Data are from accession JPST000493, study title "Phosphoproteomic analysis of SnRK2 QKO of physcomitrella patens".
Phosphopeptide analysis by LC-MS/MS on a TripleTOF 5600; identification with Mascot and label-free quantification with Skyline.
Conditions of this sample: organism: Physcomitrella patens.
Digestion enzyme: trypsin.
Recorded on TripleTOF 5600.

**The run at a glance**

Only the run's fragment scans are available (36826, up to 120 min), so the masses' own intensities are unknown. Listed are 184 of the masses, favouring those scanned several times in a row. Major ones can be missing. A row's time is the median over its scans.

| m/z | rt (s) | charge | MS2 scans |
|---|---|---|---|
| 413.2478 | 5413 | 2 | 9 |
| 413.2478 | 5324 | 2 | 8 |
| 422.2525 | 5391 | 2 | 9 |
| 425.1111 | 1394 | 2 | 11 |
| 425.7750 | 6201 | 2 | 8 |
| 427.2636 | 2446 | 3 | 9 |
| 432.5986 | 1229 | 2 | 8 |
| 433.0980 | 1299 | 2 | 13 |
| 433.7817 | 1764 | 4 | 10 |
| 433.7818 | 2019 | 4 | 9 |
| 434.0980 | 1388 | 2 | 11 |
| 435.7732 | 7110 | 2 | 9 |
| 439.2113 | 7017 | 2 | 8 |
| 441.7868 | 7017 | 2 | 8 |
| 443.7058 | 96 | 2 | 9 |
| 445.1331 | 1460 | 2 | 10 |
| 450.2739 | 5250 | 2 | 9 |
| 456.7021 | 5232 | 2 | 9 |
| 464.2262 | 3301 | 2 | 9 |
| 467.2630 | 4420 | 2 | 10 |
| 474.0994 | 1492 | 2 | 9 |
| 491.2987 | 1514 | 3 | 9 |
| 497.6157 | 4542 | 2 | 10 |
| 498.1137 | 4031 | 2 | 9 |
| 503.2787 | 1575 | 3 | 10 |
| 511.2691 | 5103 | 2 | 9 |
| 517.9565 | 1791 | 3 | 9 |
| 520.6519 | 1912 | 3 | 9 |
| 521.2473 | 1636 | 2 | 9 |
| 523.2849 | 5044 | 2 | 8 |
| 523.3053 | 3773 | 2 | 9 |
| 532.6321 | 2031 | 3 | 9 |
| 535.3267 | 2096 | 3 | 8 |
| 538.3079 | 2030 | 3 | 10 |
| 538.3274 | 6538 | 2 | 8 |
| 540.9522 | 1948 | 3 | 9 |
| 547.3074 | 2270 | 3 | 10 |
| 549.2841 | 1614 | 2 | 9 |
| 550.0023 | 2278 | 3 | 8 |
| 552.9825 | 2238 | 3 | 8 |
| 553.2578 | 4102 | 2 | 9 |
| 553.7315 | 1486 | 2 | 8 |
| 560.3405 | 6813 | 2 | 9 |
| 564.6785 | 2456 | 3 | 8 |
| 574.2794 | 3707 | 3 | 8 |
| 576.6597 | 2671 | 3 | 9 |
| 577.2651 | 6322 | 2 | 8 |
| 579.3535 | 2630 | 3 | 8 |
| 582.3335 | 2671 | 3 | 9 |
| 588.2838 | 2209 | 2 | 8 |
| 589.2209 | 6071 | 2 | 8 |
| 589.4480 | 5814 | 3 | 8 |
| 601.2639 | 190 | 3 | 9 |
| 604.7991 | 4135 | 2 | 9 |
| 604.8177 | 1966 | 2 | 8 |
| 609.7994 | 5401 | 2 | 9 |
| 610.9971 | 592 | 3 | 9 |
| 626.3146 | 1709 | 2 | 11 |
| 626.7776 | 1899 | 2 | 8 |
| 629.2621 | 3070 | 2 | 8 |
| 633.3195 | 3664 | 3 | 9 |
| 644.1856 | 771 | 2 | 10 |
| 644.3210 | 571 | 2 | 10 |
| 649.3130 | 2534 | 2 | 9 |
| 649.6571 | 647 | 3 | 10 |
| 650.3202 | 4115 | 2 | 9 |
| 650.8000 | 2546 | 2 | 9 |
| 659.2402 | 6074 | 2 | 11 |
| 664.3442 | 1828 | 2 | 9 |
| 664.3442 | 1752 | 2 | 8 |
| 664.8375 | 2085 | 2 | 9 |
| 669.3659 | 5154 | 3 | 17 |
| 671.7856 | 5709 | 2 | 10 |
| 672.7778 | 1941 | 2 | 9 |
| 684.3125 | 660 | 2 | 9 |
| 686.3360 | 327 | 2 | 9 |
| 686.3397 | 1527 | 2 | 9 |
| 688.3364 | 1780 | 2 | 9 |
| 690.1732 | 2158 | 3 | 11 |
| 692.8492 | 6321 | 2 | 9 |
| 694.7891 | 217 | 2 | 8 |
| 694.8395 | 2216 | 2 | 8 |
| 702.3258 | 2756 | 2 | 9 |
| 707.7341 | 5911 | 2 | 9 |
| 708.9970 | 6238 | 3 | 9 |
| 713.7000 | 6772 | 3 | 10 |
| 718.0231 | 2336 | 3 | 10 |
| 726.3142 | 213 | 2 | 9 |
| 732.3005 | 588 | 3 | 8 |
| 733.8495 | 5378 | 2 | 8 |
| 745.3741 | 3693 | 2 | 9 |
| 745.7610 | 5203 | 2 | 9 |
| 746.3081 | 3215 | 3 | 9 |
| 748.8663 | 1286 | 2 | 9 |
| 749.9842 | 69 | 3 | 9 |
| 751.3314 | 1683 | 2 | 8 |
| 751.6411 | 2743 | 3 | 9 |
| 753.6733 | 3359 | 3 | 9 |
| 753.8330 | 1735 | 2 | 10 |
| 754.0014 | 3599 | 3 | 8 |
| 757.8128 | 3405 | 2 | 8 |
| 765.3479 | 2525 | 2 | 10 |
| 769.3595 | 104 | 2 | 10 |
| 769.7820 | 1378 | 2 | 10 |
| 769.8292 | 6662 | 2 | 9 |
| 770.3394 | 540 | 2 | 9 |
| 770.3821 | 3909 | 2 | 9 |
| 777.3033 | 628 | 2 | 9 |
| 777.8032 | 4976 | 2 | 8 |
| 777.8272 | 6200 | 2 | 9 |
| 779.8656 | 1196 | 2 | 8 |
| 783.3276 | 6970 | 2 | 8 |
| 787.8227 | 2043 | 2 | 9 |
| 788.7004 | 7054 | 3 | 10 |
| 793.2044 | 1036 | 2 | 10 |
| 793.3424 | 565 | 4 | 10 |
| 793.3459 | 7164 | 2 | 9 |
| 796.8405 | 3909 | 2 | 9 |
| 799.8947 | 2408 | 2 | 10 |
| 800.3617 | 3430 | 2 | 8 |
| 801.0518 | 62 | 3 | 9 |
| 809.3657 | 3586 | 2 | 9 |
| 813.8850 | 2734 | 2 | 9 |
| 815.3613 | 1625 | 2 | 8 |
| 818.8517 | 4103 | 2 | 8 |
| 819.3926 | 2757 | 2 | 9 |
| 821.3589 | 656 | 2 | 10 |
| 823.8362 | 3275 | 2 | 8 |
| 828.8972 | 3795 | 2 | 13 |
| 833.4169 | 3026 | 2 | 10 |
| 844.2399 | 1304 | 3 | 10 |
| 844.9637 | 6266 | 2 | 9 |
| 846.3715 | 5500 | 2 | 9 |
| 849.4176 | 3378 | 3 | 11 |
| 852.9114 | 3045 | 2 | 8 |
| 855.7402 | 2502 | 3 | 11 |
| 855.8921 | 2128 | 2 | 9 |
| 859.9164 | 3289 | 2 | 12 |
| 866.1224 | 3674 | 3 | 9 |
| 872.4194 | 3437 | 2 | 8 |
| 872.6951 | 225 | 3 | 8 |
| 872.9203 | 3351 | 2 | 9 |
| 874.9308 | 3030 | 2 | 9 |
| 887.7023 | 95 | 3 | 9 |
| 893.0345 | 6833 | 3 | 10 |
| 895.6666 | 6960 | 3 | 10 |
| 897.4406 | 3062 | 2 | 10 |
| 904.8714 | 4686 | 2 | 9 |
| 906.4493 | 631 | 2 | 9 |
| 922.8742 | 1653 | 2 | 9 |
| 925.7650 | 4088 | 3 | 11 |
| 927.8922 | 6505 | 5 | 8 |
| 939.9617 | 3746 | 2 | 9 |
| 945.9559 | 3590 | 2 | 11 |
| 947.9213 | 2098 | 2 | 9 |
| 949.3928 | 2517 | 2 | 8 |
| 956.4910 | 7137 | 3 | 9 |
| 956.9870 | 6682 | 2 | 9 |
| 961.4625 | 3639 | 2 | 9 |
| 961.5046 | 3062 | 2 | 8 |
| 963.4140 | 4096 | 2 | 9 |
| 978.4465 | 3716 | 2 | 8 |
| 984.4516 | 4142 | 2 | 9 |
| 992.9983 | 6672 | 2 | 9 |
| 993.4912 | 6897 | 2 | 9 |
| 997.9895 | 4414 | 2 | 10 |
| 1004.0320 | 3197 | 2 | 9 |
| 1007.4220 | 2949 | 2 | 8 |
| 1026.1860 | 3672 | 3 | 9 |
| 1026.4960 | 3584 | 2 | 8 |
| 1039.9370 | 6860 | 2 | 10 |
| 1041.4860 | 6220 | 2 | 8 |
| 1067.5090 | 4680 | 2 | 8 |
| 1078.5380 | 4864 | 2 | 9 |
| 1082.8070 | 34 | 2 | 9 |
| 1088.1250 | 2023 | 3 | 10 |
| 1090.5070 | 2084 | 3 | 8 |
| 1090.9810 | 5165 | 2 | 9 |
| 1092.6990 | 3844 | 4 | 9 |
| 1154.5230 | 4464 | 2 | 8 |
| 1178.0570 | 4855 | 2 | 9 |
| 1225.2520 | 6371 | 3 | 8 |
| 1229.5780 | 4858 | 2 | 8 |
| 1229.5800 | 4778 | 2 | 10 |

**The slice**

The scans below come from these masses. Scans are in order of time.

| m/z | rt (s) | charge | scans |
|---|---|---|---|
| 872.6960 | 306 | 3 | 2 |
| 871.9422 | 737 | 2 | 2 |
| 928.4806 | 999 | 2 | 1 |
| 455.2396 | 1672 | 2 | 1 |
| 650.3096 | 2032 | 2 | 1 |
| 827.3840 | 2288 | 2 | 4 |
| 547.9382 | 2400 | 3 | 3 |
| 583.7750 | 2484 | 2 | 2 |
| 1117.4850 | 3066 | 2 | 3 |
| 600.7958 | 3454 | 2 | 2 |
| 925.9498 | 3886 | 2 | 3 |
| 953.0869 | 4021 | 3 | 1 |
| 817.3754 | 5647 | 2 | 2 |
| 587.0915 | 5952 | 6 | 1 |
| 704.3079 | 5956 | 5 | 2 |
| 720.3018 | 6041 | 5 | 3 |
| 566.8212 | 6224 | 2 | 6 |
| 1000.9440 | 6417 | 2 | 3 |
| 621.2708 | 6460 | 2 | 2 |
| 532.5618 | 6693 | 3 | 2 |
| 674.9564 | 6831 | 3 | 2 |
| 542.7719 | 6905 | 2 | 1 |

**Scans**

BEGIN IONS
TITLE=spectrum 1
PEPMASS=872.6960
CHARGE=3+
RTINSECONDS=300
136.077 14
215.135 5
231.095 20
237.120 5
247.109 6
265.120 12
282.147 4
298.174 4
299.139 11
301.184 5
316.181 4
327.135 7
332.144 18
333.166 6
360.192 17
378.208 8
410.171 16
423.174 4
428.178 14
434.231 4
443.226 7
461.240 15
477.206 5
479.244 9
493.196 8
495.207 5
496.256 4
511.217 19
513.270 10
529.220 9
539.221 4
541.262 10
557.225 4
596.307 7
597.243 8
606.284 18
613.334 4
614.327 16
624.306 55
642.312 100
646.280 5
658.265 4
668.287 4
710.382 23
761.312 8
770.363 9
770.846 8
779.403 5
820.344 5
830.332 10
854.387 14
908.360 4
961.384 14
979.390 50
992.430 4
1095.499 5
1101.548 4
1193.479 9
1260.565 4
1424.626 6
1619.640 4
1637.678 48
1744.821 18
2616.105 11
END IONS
Fragment annotation:
y(3): 301.184
y(7): 613.334
y(8): 710.382
y(13): 1193.479
y(13)(2+): 597.243
y(17): 1637.678
b(10): 908.360
b(11): 979.390
y(7)-NH3: 596.307
y(9)-H3PO4: 779.403
y(13)-H3PO4: 1095.499
y(17)-H3PO4(2+): 770.363
b(11)-H2O: 961.384
Y immonium: 136.077
Leading candidate: MYQGGAGGEGAPPSYGGSDS[+79.9663]PPSGAGPK (prob. 85%)

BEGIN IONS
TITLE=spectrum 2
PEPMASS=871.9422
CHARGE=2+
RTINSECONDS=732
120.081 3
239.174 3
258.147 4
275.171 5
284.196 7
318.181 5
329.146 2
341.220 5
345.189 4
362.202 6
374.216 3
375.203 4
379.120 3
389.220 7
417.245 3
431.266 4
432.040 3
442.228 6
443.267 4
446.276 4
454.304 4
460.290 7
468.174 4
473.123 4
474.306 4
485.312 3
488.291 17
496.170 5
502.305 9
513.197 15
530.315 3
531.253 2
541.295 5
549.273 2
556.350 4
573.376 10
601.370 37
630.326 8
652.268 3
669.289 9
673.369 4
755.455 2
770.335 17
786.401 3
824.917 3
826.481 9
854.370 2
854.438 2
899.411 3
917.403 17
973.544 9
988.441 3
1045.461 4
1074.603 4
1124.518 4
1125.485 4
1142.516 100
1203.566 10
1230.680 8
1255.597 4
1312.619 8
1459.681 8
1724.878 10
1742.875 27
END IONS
Fragment annotation:
y(2): 275.171
y(3): 362.202
y(4): 513.197
y(6): 669.289
y(7): 770.335
y(8): 917.403
y(9): 988.441
y(10): 1045.461
y(11): 1142.516
y(12): 1255.597
y(13): 1312.619
y(14): 1459.681
b(3): 284.196
b(4): 431.266
b(5): 488.291
b(6): 601.370
b(8): 755.455
b(9): 826.481
b(10): 973.544
b(11): 1074.603
b(13): 1230.680
y(2)-NH3: 258.147
y(4)-NH3: 496.170
y(6)-NH3: 652.268
y(11)-H2O: 1124.518
y(11)-NH3: 1125.485
a(5): 460.290
a(6): 573.376
p: 1742.875
int. IFG: 318.181
int. AIFG: 389.220
int. PGAFTG: 531.253
F immonium: 120.081
Leading candidate: VAIFGLPGAFTGVC[+47.9847]SQK (prob. 90%)

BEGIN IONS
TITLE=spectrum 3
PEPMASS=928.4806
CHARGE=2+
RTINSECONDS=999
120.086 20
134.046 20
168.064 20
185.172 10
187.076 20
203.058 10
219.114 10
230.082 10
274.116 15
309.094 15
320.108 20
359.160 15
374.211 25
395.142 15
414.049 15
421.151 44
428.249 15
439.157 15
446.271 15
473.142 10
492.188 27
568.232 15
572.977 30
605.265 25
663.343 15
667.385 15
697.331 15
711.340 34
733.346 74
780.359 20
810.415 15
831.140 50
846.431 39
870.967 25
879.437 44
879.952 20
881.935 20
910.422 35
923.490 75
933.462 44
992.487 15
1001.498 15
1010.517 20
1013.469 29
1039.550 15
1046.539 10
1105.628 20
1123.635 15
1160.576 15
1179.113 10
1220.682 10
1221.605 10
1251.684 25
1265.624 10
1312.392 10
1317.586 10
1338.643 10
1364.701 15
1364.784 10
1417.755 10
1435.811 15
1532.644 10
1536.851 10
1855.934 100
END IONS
Fragment annotation:
y(1): 134.046
y(3): 320.108
y(4): 421.151
y(5): 492.188
y(7): 733.346
y(8): 846.431
y(9): 933.462
y(10): 1046.539
b(6): 697.331
b(7): 810.415
b(10): 1123.635
b(11): 1251.684
b(12): 1364.784
b(13): 1435.811
b(14): 1536.851
b(10)-H2O: 1105.628
int. ATAD: 359.160
Leading candidate: VIPEEELLSLQLATADD (prob. 99%)

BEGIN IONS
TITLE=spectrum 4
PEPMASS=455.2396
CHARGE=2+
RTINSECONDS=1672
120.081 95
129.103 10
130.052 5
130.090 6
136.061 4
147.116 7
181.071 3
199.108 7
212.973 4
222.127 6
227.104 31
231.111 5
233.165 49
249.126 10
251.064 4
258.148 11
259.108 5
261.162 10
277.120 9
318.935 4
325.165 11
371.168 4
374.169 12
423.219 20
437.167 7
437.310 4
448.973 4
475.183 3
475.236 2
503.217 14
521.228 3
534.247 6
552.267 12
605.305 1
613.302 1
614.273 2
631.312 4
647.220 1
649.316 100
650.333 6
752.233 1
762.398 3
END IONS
Fragment annotation:
y(3): 423.219
y(4): 552.267
y(5): 649.316
y(5)(2+): 325.165
y(6): 762.398
b(2): 261.162
y(1)-H2O: 129.103
y(2)-H2O: 258.148
y(4)-H2O: 534.247
y(5)-H2O: 631.312
a(2): 233.165
int. PE-CO: 199.108
int. PE: 227.104
int. EF-H2O: 259.108
int. EF: 277.120
int. PEF: 374.169
F immonium: 120.081
Leading candidate: FLPEFEK (prob. 95%)

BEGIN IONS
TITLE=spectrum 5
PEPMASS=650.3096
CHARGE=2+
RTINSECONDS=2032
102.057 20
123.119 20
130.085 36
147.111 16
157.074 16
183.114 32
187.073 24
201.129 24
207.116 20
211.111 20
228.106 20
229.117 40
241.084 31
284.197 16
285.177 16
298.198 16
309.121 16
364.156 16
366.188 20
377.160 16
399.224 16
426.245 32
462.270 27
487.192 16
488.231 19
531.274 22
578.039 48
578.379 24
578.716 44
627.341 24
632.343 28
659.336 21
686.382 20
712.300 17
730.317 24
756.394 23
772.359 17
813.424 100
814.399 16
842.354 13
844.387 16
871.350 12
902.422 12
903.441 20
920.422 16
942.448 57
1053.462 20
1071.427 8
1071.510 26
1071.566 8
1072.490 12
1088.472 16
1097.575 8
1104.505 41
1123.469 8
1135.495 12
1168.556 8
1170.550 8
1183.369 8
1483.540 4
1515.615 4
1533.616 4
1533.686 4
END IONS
Fragment annotation:
y(1): 147.111
y(5): 627.341
y(6): 756.394
y(7): 813.424
y(8): 942.448
y(9): 1071.510
y(10): 1170.550
b(2): 229.117
b(4): 487.192
y(1)-NH3: 130.085
y(9)-H2O: 1053.462
b(2)-H2O: 211.111
b(10)-H2O: 1135.495
a(1): 102.057
Leading candidate: EVEEGESFFVK (prob. 99%)

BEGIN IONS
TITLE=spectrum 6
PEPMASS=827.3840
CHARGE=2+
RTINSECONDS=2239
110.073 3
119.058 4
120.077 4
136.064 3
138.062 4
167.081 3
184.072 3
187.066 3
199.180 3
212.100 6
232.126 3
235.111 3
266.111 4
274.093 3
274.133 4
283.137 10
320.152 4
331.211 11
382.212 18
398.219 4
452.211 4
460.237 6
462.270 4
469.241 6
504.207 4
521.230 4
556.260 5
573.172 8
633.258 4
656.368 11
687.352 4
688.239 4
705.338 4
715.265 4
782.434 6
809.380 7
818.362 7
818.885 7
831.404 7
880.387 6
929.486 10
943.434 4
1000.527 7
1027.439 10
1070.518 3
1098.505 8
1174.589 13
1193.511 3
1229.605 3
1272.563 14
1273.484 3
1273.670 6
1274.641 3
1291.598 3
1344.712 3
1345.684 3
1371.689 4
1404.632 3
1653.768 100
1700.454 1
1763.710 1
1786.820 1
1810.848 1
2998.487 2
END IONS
Fragment annotation:
y(3): 331.211
y(6): 656.368
y(8): 880.387
y(10): 1098.505
y(12): 1272.563
b(2): 212.100
b(3): 283.137
b(4): 382.212
b(5): 469.241
b(9): 831.404
y(9)-H3PO4: 929.486
y(10)-H3PO4: 1000.527
y(12)-H3PO4: 1174.589
y(13)-H3PO4: 1273.670
y(14)-H3PO4: 1344.712
b(3)-NH3: 266.111
b(5)-NH3: 452.211
b(14)-H2O: 1404.632
p-NH3(2+): 818.885
p: 1653.768
Leading candidate: NPAVSSAFGS[+79.9663]PVEVGR (prob. 99%)

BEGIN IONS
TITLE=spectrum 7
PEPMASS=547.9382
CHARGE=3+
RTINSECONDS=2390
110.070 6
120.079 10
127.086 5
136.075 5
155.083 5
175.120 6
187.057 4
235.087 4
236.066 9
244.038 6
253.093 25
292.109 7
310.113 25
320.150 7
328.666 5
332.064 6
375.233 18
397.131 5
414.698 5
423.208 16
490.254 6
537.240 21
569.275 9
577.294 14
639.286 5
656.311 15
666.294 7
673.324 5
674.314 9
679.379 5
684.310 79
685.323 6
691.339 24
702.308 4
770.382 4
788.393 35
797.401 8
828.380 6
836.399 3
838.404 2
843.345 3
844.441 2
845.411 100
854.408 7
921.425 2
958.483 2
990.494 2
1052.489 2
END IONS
Fragment annotation:
y(1): 175.120
y(3): 375.233
y(4): 490.254
y(5): 577.294
y(6): 691.339
y(7): 788.393
y(8): 845.411
y(8)(2+): 423.208
y(9): 958.483
b(2): 253.093
b(3): 310.113
b(5): 537.240
b(6): 684.310
b(7): 797.401
b(8): 854.408
y(6)-H2O: 673.324
y(6)-NH3: 674.314
y(7)-H2O: 770.382
y(8)-NH3: 828.380
y(8)-NH3(2+): 414.698
b(2)-H2O: 235.087
b(3)-H2O: 292.109
b(6)-H2O: 666.294
b(8)-H2O: 836.399
a(6): 656.311
H immonium: 110.070
F immonium: 120.079
Leading candidate: DHGLNFIGPNSDSIR (prob. 99%)

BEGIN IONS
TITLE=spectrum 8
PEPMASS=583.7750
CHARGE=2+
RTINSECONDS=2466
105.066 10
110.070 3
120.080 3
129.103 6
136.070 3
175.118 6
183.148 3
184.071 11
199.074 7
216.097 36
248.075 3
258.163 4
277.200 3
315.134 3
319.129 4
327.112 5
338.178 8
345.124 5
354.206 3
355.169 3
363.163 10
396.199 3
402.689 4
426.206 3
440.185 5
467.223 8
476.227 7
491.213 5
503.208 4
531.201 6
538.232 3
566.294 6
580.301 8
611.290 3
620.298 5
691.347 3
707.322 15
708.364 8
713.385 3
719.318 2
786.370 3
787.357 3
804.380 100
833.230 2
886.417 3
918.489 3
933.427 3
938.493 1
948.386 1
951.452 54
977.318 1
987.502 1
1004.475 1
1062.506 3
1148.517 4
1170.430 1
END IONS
Fragment annotation:
y(1): 175.118
y(4): 620.298
y(5): 707.322
y(6): 804.380
y(6)(2+): 402.689
y(7): 951.452
y(7)(2+): 476.227
b(2): 216.097
b(3): 363.163
y(6)-H2O: 786.370
y(6)-NH3: 787.357
y(7)-H2O: 933.427
y(7)-H2O(2+): 467.223
b(2)-NH3: 199.074
int. PSC[+57.0215]-H2O: 327.112
int. PSC[+57.0215]: 345.124
int. PSC[+57.0215]W: 531.201
F immonium: 120.080
Leading candidate: SQFPSC[+57.0215]WVR (prob. 98%)

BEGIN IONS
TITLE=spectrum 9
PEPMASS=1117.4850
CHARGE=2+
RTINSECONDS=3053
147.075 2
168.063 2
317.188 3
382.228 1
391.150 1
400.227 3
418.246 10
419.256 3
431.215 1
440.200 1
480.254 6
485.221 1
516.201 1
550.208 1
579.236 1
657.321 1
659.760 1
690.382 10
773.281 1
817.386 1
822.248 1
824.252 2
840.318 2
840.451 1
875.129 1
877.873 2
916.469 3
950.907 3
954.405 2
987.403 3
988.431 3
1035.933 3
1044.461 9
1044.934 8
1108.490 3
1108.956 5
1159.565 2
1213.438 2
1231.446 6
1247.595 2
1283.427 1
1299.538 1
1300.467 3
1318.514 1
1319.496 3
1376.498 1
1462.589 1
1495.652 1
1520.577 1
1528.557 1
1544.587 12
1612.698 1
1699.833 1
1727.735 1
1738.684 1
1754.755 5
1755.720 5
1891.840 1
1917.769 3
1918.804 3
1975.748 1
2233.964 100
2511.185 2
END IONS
Fragment annotation:
y(1): 147.075
y(3): 317.188
y(4): 480.254
y(6): 690.382
y(8): 916.469
y(11): 1247.595
b(8): 840.318
b(9): 987.403
b(11): 1231.446
b(12): 1318.514
b(12)(2+): 659.760
b(14): 1544.587
b(16): 1754.755
b(16)(2+): 877.873
b(17): 1917.769
b(19)(2+): 1044.461
b(5)-H2O: 550.208
b(11)-H2O: 1213.438
b(12)-H2O: 1300.467
b(17)-NH3(2+): 950.907
b(19)-NH3(2+): 1035.933
p-H2O(2+): 1108.490
p-NH3(2+): 1108.956
Leading candidate: NDNSHGTNFEDSPEPIYGIQ (prob. 90%)

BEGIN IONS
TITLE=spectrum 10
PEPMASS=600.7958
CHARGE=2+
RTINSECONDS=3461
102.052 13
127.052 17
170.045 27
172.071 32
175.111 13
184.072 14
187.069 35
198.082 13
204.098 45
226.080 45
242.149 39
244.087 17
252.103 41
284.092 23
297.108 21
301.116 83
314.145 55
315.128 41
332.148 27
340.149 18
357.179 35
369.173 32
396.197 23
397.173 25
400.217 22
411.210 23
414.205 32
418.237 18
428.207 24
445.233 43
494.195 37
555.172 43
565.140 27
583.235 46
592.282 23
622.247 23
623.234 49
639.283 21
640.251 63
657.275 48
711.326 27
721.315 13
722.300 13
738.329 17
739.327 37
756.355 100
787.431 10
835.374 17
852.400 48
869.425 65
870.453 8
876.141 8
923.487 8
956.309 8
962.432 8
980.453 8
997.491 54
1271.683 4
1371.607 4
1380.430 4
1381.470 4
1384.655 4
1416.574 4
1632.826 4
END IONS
Fragment annotation:
y(2): 204.098
y(4): 445.233
b(2): 172.071
b(3): 301.116
b(4): 414.205
b(6): 657.275
b(7): 756.355
b(8): 869.425
b(9): 997.491
y(2)-NH3: 187.069
y(3)-H2O: 314.145
y(3)-NH3: 315.128
y(4)-NH3: 428.207
b(3)-NH3: 284.092
b(4)-NH3: 397.173
b(6)-H2O: 639.283
b(6)-NH3: 640.251
b(7)-H2O: 738.329
b(7)-NH3: 739.327
b(8)-NH3: 852.400
b(9)-NH3: 980.453
p-NH3(2+): 592.282
int. LQ: 242.149
Leading candidate: NGELNEVLQNA (prob. 99%)

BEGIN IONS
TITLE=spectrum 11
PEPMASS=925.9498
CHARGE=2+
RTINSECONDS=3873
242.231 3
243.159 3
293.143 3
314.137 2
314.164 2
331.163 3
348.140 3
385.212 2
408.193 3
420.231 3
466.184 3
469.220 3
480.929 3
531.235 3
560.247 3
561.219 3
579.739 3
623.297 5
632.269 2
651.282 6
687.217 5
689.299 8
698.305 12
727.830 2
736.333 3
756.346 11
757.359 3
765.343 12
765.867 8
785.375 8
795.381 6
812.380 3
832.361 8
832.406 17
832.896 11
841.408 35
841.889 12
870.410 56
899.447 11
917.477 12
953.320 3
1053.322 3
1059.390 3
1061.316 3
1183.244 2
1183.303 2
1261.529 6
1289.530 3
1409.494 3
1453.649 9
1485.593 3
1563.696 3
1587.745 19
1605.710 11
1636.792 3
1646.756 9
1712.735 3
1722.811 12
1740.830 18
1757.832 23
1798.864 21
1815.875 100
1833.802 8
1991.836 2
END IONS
Fragment annotation: none made
Leading candidate: none found

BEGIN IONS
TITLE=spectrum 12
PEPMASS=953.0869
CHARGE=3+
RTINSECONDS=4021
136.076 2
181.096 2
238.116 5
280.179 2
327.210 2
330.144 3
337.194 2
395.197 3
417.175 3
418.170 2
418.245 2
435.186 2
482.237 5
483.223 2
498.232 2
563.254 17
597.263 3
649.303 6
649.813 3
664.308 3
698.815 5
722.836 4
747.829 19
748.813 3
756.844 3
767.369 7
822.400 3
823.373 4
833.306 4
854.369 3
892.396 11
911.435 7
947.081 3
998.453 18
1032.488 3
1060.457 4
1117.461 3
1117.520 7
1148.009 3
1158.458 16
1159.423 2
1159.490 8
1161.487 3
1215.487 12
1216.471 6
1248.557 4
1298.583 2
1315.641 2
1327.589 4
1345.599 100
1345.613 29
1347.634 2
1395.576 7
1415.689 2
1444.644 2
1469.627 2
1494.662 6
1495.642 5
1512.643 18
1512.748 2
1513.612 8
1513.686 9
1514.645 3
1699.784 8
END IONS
Fragment annotation:
y(3): 395.197
y(4): 482.237
y(5): 597.263
y(7): 767.369
y(9): 911.435
y(10): 998.453
y(12): 1248.557
y(13): 1345.599
y(14): 1444.644
y(14)(2+): 722.836
y(17): 1699.784
y(22)(2+): 1148.009
b(4): 563.254
b(6): 823.373
b(9): 1158.458
b(10): 1215.487
b(13): 1512.643
b(13)(2+): 756.844
y(13)-H2O: 1327.589
y(13)-H2O(2+): 664.308
y(25)-H3PO4(2+): 1315.641
b(7)-H3PO4: 892.396
b(10)-H3PO4: 1117.520
b(12)-H2O: 1395.576
b(13)-H2O: 1494.662
b(13)-NH3: 1495.642
b(13)-H2O(2+): 747.829
p-H2O(3+): 947.081
int. PSYS: 435.186
Y immonium: 136.076
Leading candidate: [+42.0106]-SYNRPYS[+79.9663]PAGPTVPSYSGSGLDSYGR (prob. 99%)

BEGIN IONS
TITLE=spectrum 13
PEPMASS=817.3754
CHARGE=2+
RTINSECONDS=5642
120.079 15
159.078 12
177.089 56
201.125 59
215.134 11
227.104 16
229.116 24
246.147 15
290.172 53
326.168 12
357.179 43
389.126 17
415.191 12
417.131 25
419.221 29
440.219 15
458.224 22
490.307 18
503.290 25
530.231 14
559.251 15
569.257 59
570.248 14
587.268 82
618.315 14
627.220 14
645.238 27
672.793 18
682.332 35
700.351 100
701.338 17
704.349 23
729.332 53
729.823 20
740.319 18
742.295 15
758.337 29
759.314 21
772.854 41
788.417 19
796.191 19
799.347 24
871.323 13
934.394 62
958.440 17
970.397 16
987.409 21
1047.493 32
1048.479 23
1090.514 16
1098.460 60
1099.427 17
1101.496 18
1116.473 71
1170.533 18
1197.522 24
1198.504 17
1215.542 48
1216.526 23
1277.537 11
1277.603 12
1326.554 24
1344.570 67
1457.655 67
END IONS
Fragment annotation:
y(2): 177.089
y(3): 290.172
y(4): 419.221
y(7): 704.349
y(9): 934.394
y(10): 1047.493
b(2): 229.116
b(3): 357.179
b(4): 458.224
b(5): 587.268
b(6): 700.351
b(9): 987.409
b(10): 1116.473
b(11): 1215.542
b(12): 1344.570
b(13): 1457.655
y(2)-H2O: 159.078
b(4)-H2O: 440.219
b(5)-H2O: 569.257
b(5)-NH3: 570.248
b(6)-H2O: 682.332
b(9)-NH3: 970.397
b(10)-H2O: 1098.460
b(10)-NH3: 1099.427
b(11)-H2O: 1197.522
b(11)-NH3: 1198.504
b(12)-H2O: 1326.554
a(2): 201.125
Leading candidate: DLQTEIDDGEVEISA (prob. 99%)

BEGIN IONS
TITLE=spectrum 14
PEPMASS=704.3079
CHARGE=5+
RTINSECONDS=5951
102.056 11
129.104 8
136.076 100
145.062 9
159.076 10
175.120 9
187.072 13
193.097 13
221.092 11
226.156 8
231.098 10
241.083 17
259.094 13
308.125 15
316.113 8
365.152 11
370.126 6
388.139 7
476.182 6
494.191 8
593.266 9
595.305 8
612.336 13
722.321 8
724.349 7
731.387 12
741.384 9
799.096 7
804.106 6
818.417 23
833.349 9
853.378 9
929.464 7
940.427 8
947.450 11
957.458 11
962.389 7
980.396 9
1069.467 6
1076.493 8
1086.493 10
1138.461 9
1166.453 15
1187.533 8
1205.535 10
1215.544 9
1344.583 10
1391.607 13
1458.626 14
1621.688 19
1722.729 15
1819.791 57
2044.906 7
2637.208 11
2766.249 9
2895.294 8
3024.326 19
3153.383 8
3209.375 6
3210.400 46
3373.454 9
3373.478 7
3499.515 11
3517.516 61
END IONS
Fragment annotation:
y(1): 175.120
y(5): 612.336
y(6): 741.384
y(8): 957.458
y(9): 1086.493
y(10): 1215.544
y(11): 1344.583
y(12): 1458.626
y(13): 1621.688
y(14): 1722.729
y(15): 1819.791
y(22): 2637.208
y(23): 2766.249
y(24): 2895.294
y(25): 3024.326
y(26): 3153.383
y(27): 3210.400
y(28): 3373.454
b(2): 145.062
b(3): 308.125
b(4): 365.152
b(5): 494.191
y(5)-NH3: 595.305
y(6)-NH3: 724.349
y(8)-NH3: 940.427
y(9)-NH3: 1069.467
b(5)-H2O: 476.182
p: 3517.516
int. GE-CO: 159.076
int. GE: 187.072
int. GY-CO: 193.097
int. GY: 221.092
int. PK: 226.156
int. EE-CO: 231.098
int. EE-H2O: 241.083
int. EE: 259.094
int. GEE: 316.113
int. EEE-H2O: 370.126
int. EEE: 388.139
E immonium: 102.056
Y immonium: 136.076
Leading candidate: SGYGEEEESGYREPKPTYNEEESEESGHRR (prob. 99%)

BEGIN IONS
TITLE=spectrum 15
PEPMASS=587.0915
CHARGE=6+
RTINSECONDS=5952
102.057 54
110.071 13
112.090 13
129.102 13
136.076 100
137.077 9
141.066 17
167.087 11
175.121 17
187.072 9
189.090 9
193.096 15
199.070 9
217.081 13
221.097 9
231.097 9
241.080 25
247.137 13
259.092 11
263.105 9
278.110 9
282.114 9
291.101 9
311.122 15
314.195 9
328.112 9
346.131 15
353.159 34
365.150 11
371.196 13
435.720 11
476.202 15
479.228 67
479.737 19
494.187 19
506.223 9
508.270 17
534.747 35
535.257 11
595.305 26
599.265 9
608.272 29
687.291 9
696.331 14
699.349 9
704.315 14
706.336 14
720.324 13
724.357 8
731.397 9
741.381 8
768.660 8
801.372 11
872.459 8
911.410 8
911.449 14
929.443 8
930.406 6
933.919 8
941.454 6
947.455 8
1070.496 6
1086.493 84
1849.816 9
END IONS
Same neutral mass as scan 14, at another charge and at about the same time. The peaks in common include scan 14's b(4), b(5), y(1), y(6) and y(9).
Fragment annotation:
y(1): 175.121
y(6): 741.381
y(6)(2+): 371.196
y(7)(2+): 435.720
y(8)(2+): 479.228
y(9): 1086.493
y(10)(2+): 608.272
b(4): 365.150
b(5): 494.187
b(16)(3+): 599.265
b(18)(3+): 687.291
y(2)-NH3: 314.195
y(4)-NH3: 508.270
y(5)-NH3: 595.305
y(6)-NH3: 724.357
y(9)-H2O(2+): 534.747
int. GE: 187.072
int. ES-H2O: 199.070
int. ES: 217.081
int. EE-CO: 231.097
int. EE: 259.092
E immonium: 102.057
H immonium: 110.071
Y immonium: 136.076
Leading candidate: SGYGEEEESGYREPKPTYNEEESEESGHRR (prob. 90%)

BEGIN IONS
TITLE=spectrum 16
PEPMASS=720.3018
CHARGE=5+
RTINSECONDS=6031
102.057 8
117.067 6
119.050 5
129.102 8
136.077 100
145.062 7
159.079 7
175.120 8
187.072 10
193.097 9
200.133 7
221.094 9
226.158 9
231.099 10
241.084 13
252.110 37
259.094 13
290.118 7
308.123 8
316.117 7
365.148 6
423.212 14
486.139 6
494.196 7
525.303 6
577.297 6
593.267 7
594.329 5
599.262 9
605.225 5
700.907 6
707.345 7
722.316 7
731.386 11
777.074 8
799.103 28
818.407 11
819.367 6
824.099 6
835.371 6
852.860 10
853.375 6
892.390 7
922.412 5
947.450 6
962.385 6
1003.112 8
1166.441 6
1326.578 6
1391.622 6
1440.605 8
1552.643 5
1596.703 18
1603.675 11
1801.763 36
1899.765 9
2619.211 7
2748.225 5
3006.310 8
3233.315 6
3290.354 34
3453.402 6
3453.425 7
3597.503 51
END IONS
Relative to scan 15, this peptide measures about 79.97 Da heavier. Shared peaks include that scan's b(4), b(5), b(16)(3+) and y(1). Moved by the same mass: scan 15's y(9) to 1166.441.
Fragment annotation:
y(1): 175.120
y(4): 525.303
y(9): 1166.441
y(15): 1899.765
y(25)(2+): 1552.643
y(26): 3233.315
y(27): 3290.354
y(28): 3453.425
b(2): 145.062
b(3): 308.123
b(4): 365.148
b(5): 494.196
b(16)(3+): 599.262
y(5)-H3PO4: 594.329
y(11)-H3PO4: 1326.578
y(12)-H3PO4: 1440.605
y(13)-H3PO4: 1603.675
y(14)-H3PO4(2+): 852.860
y(15)-H3PO4: 1801.763
y(22)-H3PO4: 2619.211
y(23)-H3PO4: 2748.225
y(25)-H3PO4: 3006.310
y(27)-H3PO4(2+): 1596.703
b(3)-H2O: 290.118
b(6)-H2O: 605.225
a(2): 117.067
int. GE-CO: 159.079
int. GE: 187.072
int. GY-CO: 193.097
int. GY: 221.094
int. PK: 226.158
int. EE-CO: 231.099
int. EE-H2O: 241.084
int. EE: 259.094
int. GEE: 316.117
Y immonium: 136.077
Leading candidate: SGYGEEEESGYREPKPTYNEEESEES[+79.9663]GHRR (prob. 65%) or SGYGEEEESGYREPKPTYNEEES[+79.9663]EESGHRR (prob. 30%)
Positional isomers that this scan does not fully resolve.

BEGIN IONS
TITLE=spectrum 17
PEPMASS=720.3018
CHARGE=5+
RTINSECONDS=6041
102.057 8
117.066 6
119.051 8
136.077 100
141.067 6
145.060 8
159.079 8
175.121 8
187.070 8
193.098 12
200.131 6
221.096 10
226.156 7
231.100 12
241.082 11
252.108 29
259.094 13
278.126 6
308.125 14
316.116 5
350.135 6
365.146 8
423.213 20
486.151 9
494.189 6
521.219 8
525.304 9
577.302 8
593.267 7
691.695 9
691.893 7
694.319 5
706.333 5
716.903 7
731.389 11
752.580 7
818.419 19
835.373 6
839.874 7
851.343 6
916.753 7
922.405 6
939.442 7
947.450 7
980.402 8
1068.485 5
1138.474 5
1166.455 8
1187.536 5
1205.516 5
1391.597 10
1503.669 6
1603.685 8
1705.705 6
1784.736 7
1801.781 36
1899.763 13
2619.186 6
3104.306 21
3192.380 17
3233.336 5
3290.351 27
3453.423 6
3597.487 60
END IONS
Fragment annotation:
y(1): 175.121
y(4): 525.304
y(9): 1166.455
y(13)(2+): 851.343
y(15): 1899.763
y(19)(2+): 1205.516
y(25): 3104.306
y(26): 3233.336
y(27): 3290.351
y(28): 3453.423
b(2): 145.060
b(3): 308.125
b(4): 365.146
b(5): 494.189
y(8)-H3PO4: 939.442
y(9)-H3PO4: 1068.485
y(13)-H3PO4: 1603.685
y(15)-H3PO4: 1801.781
y(22)-H3PO4: 2619.186
y(25)-H3PO4(2+): 1503.669
y(27)-H3PO4: 3192.380
a(2): 117.066
p-NH3(5+): 716.903
p: 3597.487
int. PK: 226.156
int. EE-CO: 231.100
int. EE-H2O: 241.082
int. EE: 259.094
int. GEE: 316.116
int. YGE: 350.135
Y immonium: 136.077
Leading candidate: SGYGEEEESGYREPKPTYNEEES[+79.9663]EESGHRR (prob. 50%) or SGYGEEEESGYREPKPTYNEEESEES[+79.9663]GHRR (prob. 40%)
Positional isomers that this scan does not fully resolve.

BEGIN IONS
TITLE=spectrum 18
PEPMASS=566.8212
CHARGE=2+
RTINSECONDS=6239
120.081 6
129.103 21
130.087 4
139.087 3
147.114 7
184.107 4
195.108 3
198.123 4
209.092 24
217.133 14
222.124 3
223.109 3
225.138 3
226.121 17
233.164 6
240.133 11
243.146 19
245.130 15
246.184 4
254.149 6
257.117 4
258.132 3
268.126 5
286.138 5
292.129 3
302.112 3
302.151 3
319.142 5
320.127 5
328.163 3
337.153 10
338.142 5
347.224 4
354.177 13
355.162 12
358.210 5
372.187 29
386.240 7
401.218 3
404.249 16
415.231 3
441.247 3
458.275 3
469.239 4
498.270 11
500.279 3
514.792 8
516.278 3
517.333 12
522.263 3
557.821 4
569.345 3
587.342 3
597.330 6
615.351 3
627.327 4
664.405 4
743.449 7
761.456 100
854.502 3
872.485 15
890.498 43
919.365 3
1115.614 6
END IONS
Fragment annotation:
y(1): 147.114
y(2): 246.184
y(3): 347.224
y(4): 404.249
y(5): 517.333
y(6): 664.405
y(7): 761.456
y(8): 890.498
b(2): 243.146
b(3): 372.187
b(4): 469.239
y(1)-H2O: 129.103
y(1)-NH3: 130.087
y(4)-H2O: 386.240
y(7)-H2O: 743.449
y(8)-H2O: 872.485
b(2)-H2O: 225.138
b(2)-NH3: 226.121
b(3)-H2O: 354.177
b(3)-NH3: 355.162
a(4): 441.247
p-H2O(2+): 557.821
int. PF-CO: 217.133
int. PF: 245.130
int. PFI: 358.210
int. PFIG: 415.231
int. PFIGT: 516.278
int. PFIGTV: 615.351
F immonium: 120.081
Leading candidate: NKEPFIGTVK (prob. 99%)

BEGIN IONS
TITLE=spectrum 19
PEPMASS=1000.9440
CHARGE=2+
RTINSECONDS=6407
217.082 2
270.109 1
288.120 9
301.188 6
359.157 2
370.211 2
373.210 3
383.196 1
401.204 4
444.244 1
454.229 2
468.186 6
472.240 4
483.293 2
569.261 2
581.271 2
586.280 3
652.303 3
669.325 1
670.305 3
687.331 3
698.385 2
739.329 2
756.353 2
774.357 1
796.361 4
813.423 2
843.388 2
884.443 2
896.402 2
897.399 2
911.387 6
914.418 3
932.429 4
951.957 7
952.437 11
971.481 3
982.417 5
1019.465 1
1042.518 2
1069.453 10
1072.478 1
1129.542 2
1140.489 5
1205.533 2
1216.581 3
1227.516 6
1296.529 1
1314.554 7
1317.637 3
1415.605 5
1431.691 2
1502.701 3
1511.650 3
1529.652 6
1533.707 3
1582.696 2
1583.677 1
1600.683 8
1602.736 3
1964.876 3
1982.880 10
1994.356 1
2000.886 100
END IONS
Fragment annotation:
y(3): 301.188
y(4): 468.186
y(5): 581.271
y(6): 652.303
y(7): 739.329
y(8): 796.361
y(9): 911.387
y(10): 982.417
y(11): 1069.453
y(12): 1140.489
y(13): 1227.516
y(14): 1314.554
y(15): 1415.605
y(16): 1529.652
y(17): 1600.683
b(2): 217.082
b(3): 288.120
b(4): 401.204
b(5): 472.240
b(6): 586.280
b(7): 687.331
b(8): 774.357
b(10): 932.429
b(11): 1019.465
b(13): 1205.533
b(17): 1533.707
y(4)-H3PO4: 370.211
y(5)-H3PO4: 483.293
y(8)-H3PO4: 698.385
y(9)-H3PO4: 813.423
y(10)-H3PO4: 884.443
y(11)-H3PO4: 971.481
y(12)-H3PO4: 1042.518
y(13)-H3PO4: 1129.542
y(14)-H3PO4: 1216.581
y(14)-H2O: 1296.529
y(15)-H3PO4: 1317.637
y(16)-H3PO4: 1431.691
y(16)-H2O: 1511.650
y(17)-H3PO4: 1502.701
y(17)-H2O: 1582.696
y(17)-NH3: 1583.677
b(3)-H2O: 270.109
b(4)-H2O: 383.196
b(5)-H2O: 454.229
b(6)-NH3: 569.261
b(7)-H2O: 669.325
b(7)-NH3: 670.305
b(8)-H2O: 756.353
b(9)-H2O: 843.388
b(10)-H2O: 914.418
b(12)-H2O: 1072.478
b(18)-H3PO4: 1602.736
a(4): 373.210
a(5): 444.244
p-H3PO4(2+): 951.957
p: 2000.886
Leading candidate: SEAIANTSSASADGSALS[+79.9663]PGK (prob. 99%)

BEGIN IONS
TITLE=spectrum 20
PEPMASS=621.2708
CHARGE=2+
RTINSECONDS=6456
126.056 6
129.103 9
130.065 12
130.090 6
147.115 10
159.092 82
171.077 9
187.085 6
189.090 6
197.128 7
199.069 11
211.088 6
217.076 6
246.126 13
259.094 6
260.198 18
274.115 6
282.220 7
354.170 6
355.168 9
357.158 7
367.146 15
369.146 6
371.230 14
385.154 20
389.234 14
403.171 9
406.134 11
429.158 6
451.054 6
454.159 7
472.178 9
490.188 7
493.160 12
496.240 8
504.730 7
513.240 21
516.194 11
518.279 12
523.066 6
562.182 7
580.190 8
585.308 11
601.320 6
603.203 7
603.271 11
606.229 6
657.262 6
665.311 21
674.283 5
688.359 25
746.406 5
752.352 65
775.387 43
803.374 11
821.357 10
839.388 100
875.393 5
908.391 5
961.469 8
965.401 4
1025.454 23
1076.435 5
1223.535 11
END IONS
Fragment annotation:
y(1): 147.115
y(2): 260.198
y(3): 389.234
y(4): 518.279
y(5): 665.311
y(6): 752.352
y(7): 839.388
y(8): 1025.454
y(8)(2+): 513.240
b(4): 490.188
y(1)-H2O: 129.103
y(3)-H2O: 371.230
y(5)-CH4SO: 601.320
y(7)-CH4SO: 775.387
y(7)-H2O: 821.357
y(8)-NH3(2+): 504.730
b(2)-H2O: 199.069
b(3)-H2O: 385.154
b(4)-H2O: 472.178
a(2): 189.090
int. EE: 259.094
int. SM[+15.9949]EE: 493.160
W immonium: 159.092
Leading candidate: ESWSSM[+15.9949]EEIK (prob. 99%)

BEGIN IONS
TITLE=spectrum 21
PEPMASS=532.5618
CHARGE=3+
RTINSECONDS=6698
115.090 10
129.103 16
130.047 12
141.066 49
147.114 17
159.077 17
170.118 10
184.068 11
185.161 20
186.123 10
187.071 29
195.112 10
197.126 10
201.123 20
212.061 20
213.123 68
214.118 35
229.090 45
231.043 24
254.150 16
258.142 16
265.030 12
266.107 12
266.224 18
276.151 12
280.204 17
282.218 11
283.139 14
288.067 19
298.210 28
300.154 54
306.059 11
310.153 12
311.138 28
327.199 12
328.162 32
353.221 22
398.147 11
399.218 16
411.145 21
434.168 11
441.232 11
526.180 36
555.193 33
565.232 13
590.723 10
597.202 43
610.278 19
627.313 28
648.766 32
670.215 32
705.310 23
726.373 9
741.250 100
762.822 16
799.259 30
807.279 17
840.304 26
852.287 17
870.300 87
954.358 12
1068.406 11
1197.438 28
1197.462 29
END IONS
Fragment annotation:
y(1): 147.114
y(2): 276.151
y(4): 799.259
y(5): 870.300
y(8): 1197.462
y(9)(2+): 648.766
y(10)(2+): 705.310
y(11)(2+): 762.822
b(2): 187.071
b(3): 300.154
b(4): 399.218
b(6): 627.313
b(7): 726.373
y(1)-H2O: 129.103
y(2)-H2O: 258.142
y(5)-H2O: 852.287
y(8)-NH3(2+): 590.723
b(6)-NH3: 610.278
a(2): 159.077
int. VNN: 328.162
Leading candidate: ADLVNNVADC[+305.0682]EK (prob. 90%)

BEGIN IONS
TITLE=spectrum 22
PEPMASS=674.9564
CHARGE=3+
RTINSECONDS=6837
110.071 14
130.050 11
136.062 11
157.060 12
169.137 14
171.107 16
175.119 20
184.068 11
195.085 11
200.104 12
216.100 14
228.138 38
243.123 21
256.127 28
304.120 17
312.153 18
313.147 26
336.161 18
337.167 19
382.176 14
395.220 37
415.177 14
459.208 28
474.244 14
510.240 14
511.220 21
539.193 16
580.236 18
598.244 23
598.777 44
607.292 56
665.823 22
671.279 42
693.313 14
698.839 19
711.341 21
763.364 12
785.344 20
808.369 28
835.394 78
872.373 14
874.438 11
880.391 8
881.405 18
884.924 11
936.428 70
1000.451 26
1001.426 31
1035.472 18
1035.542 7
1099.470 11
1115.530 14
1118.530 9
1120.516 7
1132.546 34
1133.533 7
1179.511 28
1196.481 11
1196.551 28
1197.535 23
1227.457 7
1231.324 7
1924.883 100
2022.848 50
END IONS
Fragment annotation:
y(1): 175.119
y(3): 459.208
y(6): 785.344
y(7): 872.373
y(9): 1000.451
y(11): 1196.551
y(11)(2+): 598.777
y(13)(2+): 698.839
y(14)(2+): 763.364
y(16)(2+): 835.394
y(17)(2+): 884.924
y(3)-CH4SO: 395.220
y(9)-CH4SO: 936.428
y(11)-NH3: 1179.511
b(2)-H3PO4: 157.060
b(3)-H3PO4: 256.127
b(4)-H3PO4: 313.147
int. GAS: 216.100
int. VGA: 228.138
H immonium: 110.071
Leading candidate: S[+79.9663]SVGSESLPVGASNPDHM[+15.9949]R (prob. 60%) or SS[+79.9663]VGSESLPVGASNPDHM[+15.9949]R (prob. 35%)
Positional isomers that this scan does not fully resolve.

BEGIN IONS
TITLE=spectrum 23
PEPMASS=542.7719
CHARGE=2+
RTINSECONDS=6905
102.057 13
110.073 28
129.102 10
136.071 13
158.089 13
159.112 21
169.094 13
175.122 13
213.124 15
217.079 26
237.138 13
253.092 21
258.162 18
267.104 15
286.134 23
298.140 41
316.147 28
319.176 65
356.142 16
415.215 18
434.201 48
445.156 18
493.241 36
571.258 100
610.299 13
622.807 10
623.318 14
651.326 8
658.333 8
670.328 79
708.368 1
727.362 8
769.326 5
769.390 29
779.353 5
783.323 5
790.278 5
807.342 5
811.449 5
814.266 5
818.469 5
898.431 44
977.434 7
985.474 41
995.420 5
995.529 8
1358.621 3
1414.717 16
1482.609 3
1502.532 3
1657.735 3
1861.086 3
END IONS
Fragment annotation:
y(1): 175.122
y(3): 319.176
y(4): 434.201
y(5): 571.258
y(5)(2+): 286.134
y(6): 670.328
y(7): 769.390
y(8): 898.431
y(9): 985.474
y(9)(2+): 493.241
b(3): 316.147
b(4): 415.215
b(2)-H2O: 169.094
b(3)-H2O: 298.140
a(2): 159.112
int. HD: 253.092
H immonium: 110.073
Leading candidate: VSEVVHDSGR (prob. 99%)

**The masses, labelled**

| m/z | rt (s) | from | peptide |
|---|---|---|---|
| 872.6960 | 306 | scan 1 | MYQGGAGGEGAPPSYGGSDS[+79.9663]PPSGAGPK |
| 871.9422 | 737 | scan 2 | VAIFGLPGAFTGVC[+47.9847]SQK |
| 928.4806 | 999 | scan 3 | VIPEEELLSLQLATADD |
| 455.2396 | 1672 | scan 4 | FLPEFEK |
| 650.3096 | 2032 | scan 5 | EVEEGESFFVK |
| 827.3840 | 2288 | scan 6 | NPAVSSAFGS[+79.9663]PVEVGR |
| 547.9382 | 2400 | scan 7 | DHGLNFIGPNSDSIR |
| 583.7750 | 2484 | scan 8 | SQFPSC[+57.0215]WVR |
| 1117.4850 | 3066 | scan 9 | NDNSHGTNFEDSPEPIYGIQ |
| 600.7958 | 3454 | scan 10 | NGELNEVLQNA |
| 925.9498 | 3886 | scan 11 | unlabelled |
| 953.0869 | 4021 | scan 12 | [+42.0106]-SYNRPYS[+79.9663]PAGPTVPSYSGSGLDSYGR |
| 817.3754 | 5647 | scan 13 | DLQTEIDDGEVEISA |
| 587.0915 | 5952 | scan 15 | SGYGEEEESGYREPKPTYNEEESEESGHRR |
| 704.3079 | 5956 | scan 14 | SGYGEEEESGYREPKPTYNEEESEESGHRR |
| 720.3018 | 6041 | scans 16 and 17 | SGYGEEEESGYREPKPTYNEEESEES[+79.9663]GHRR (site uncertain) |
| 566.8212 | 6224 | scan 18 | NKEPFIGTVK |
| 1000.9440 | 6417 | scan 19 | SEAIANTSSASADGSALS[+79.9663]PGK |
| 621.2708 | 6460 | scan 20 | ESWSSM[+15.9949]EEIK |
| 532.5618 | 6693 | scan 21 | ADLVNNVADC[+305.0682]EK |
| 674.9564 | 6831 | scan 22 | S[+79.9663]SVGSESLPVGASNPDHM[+15.9949]R (site uncertain) |
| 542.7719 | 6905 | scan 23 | VSEVVHDSGR |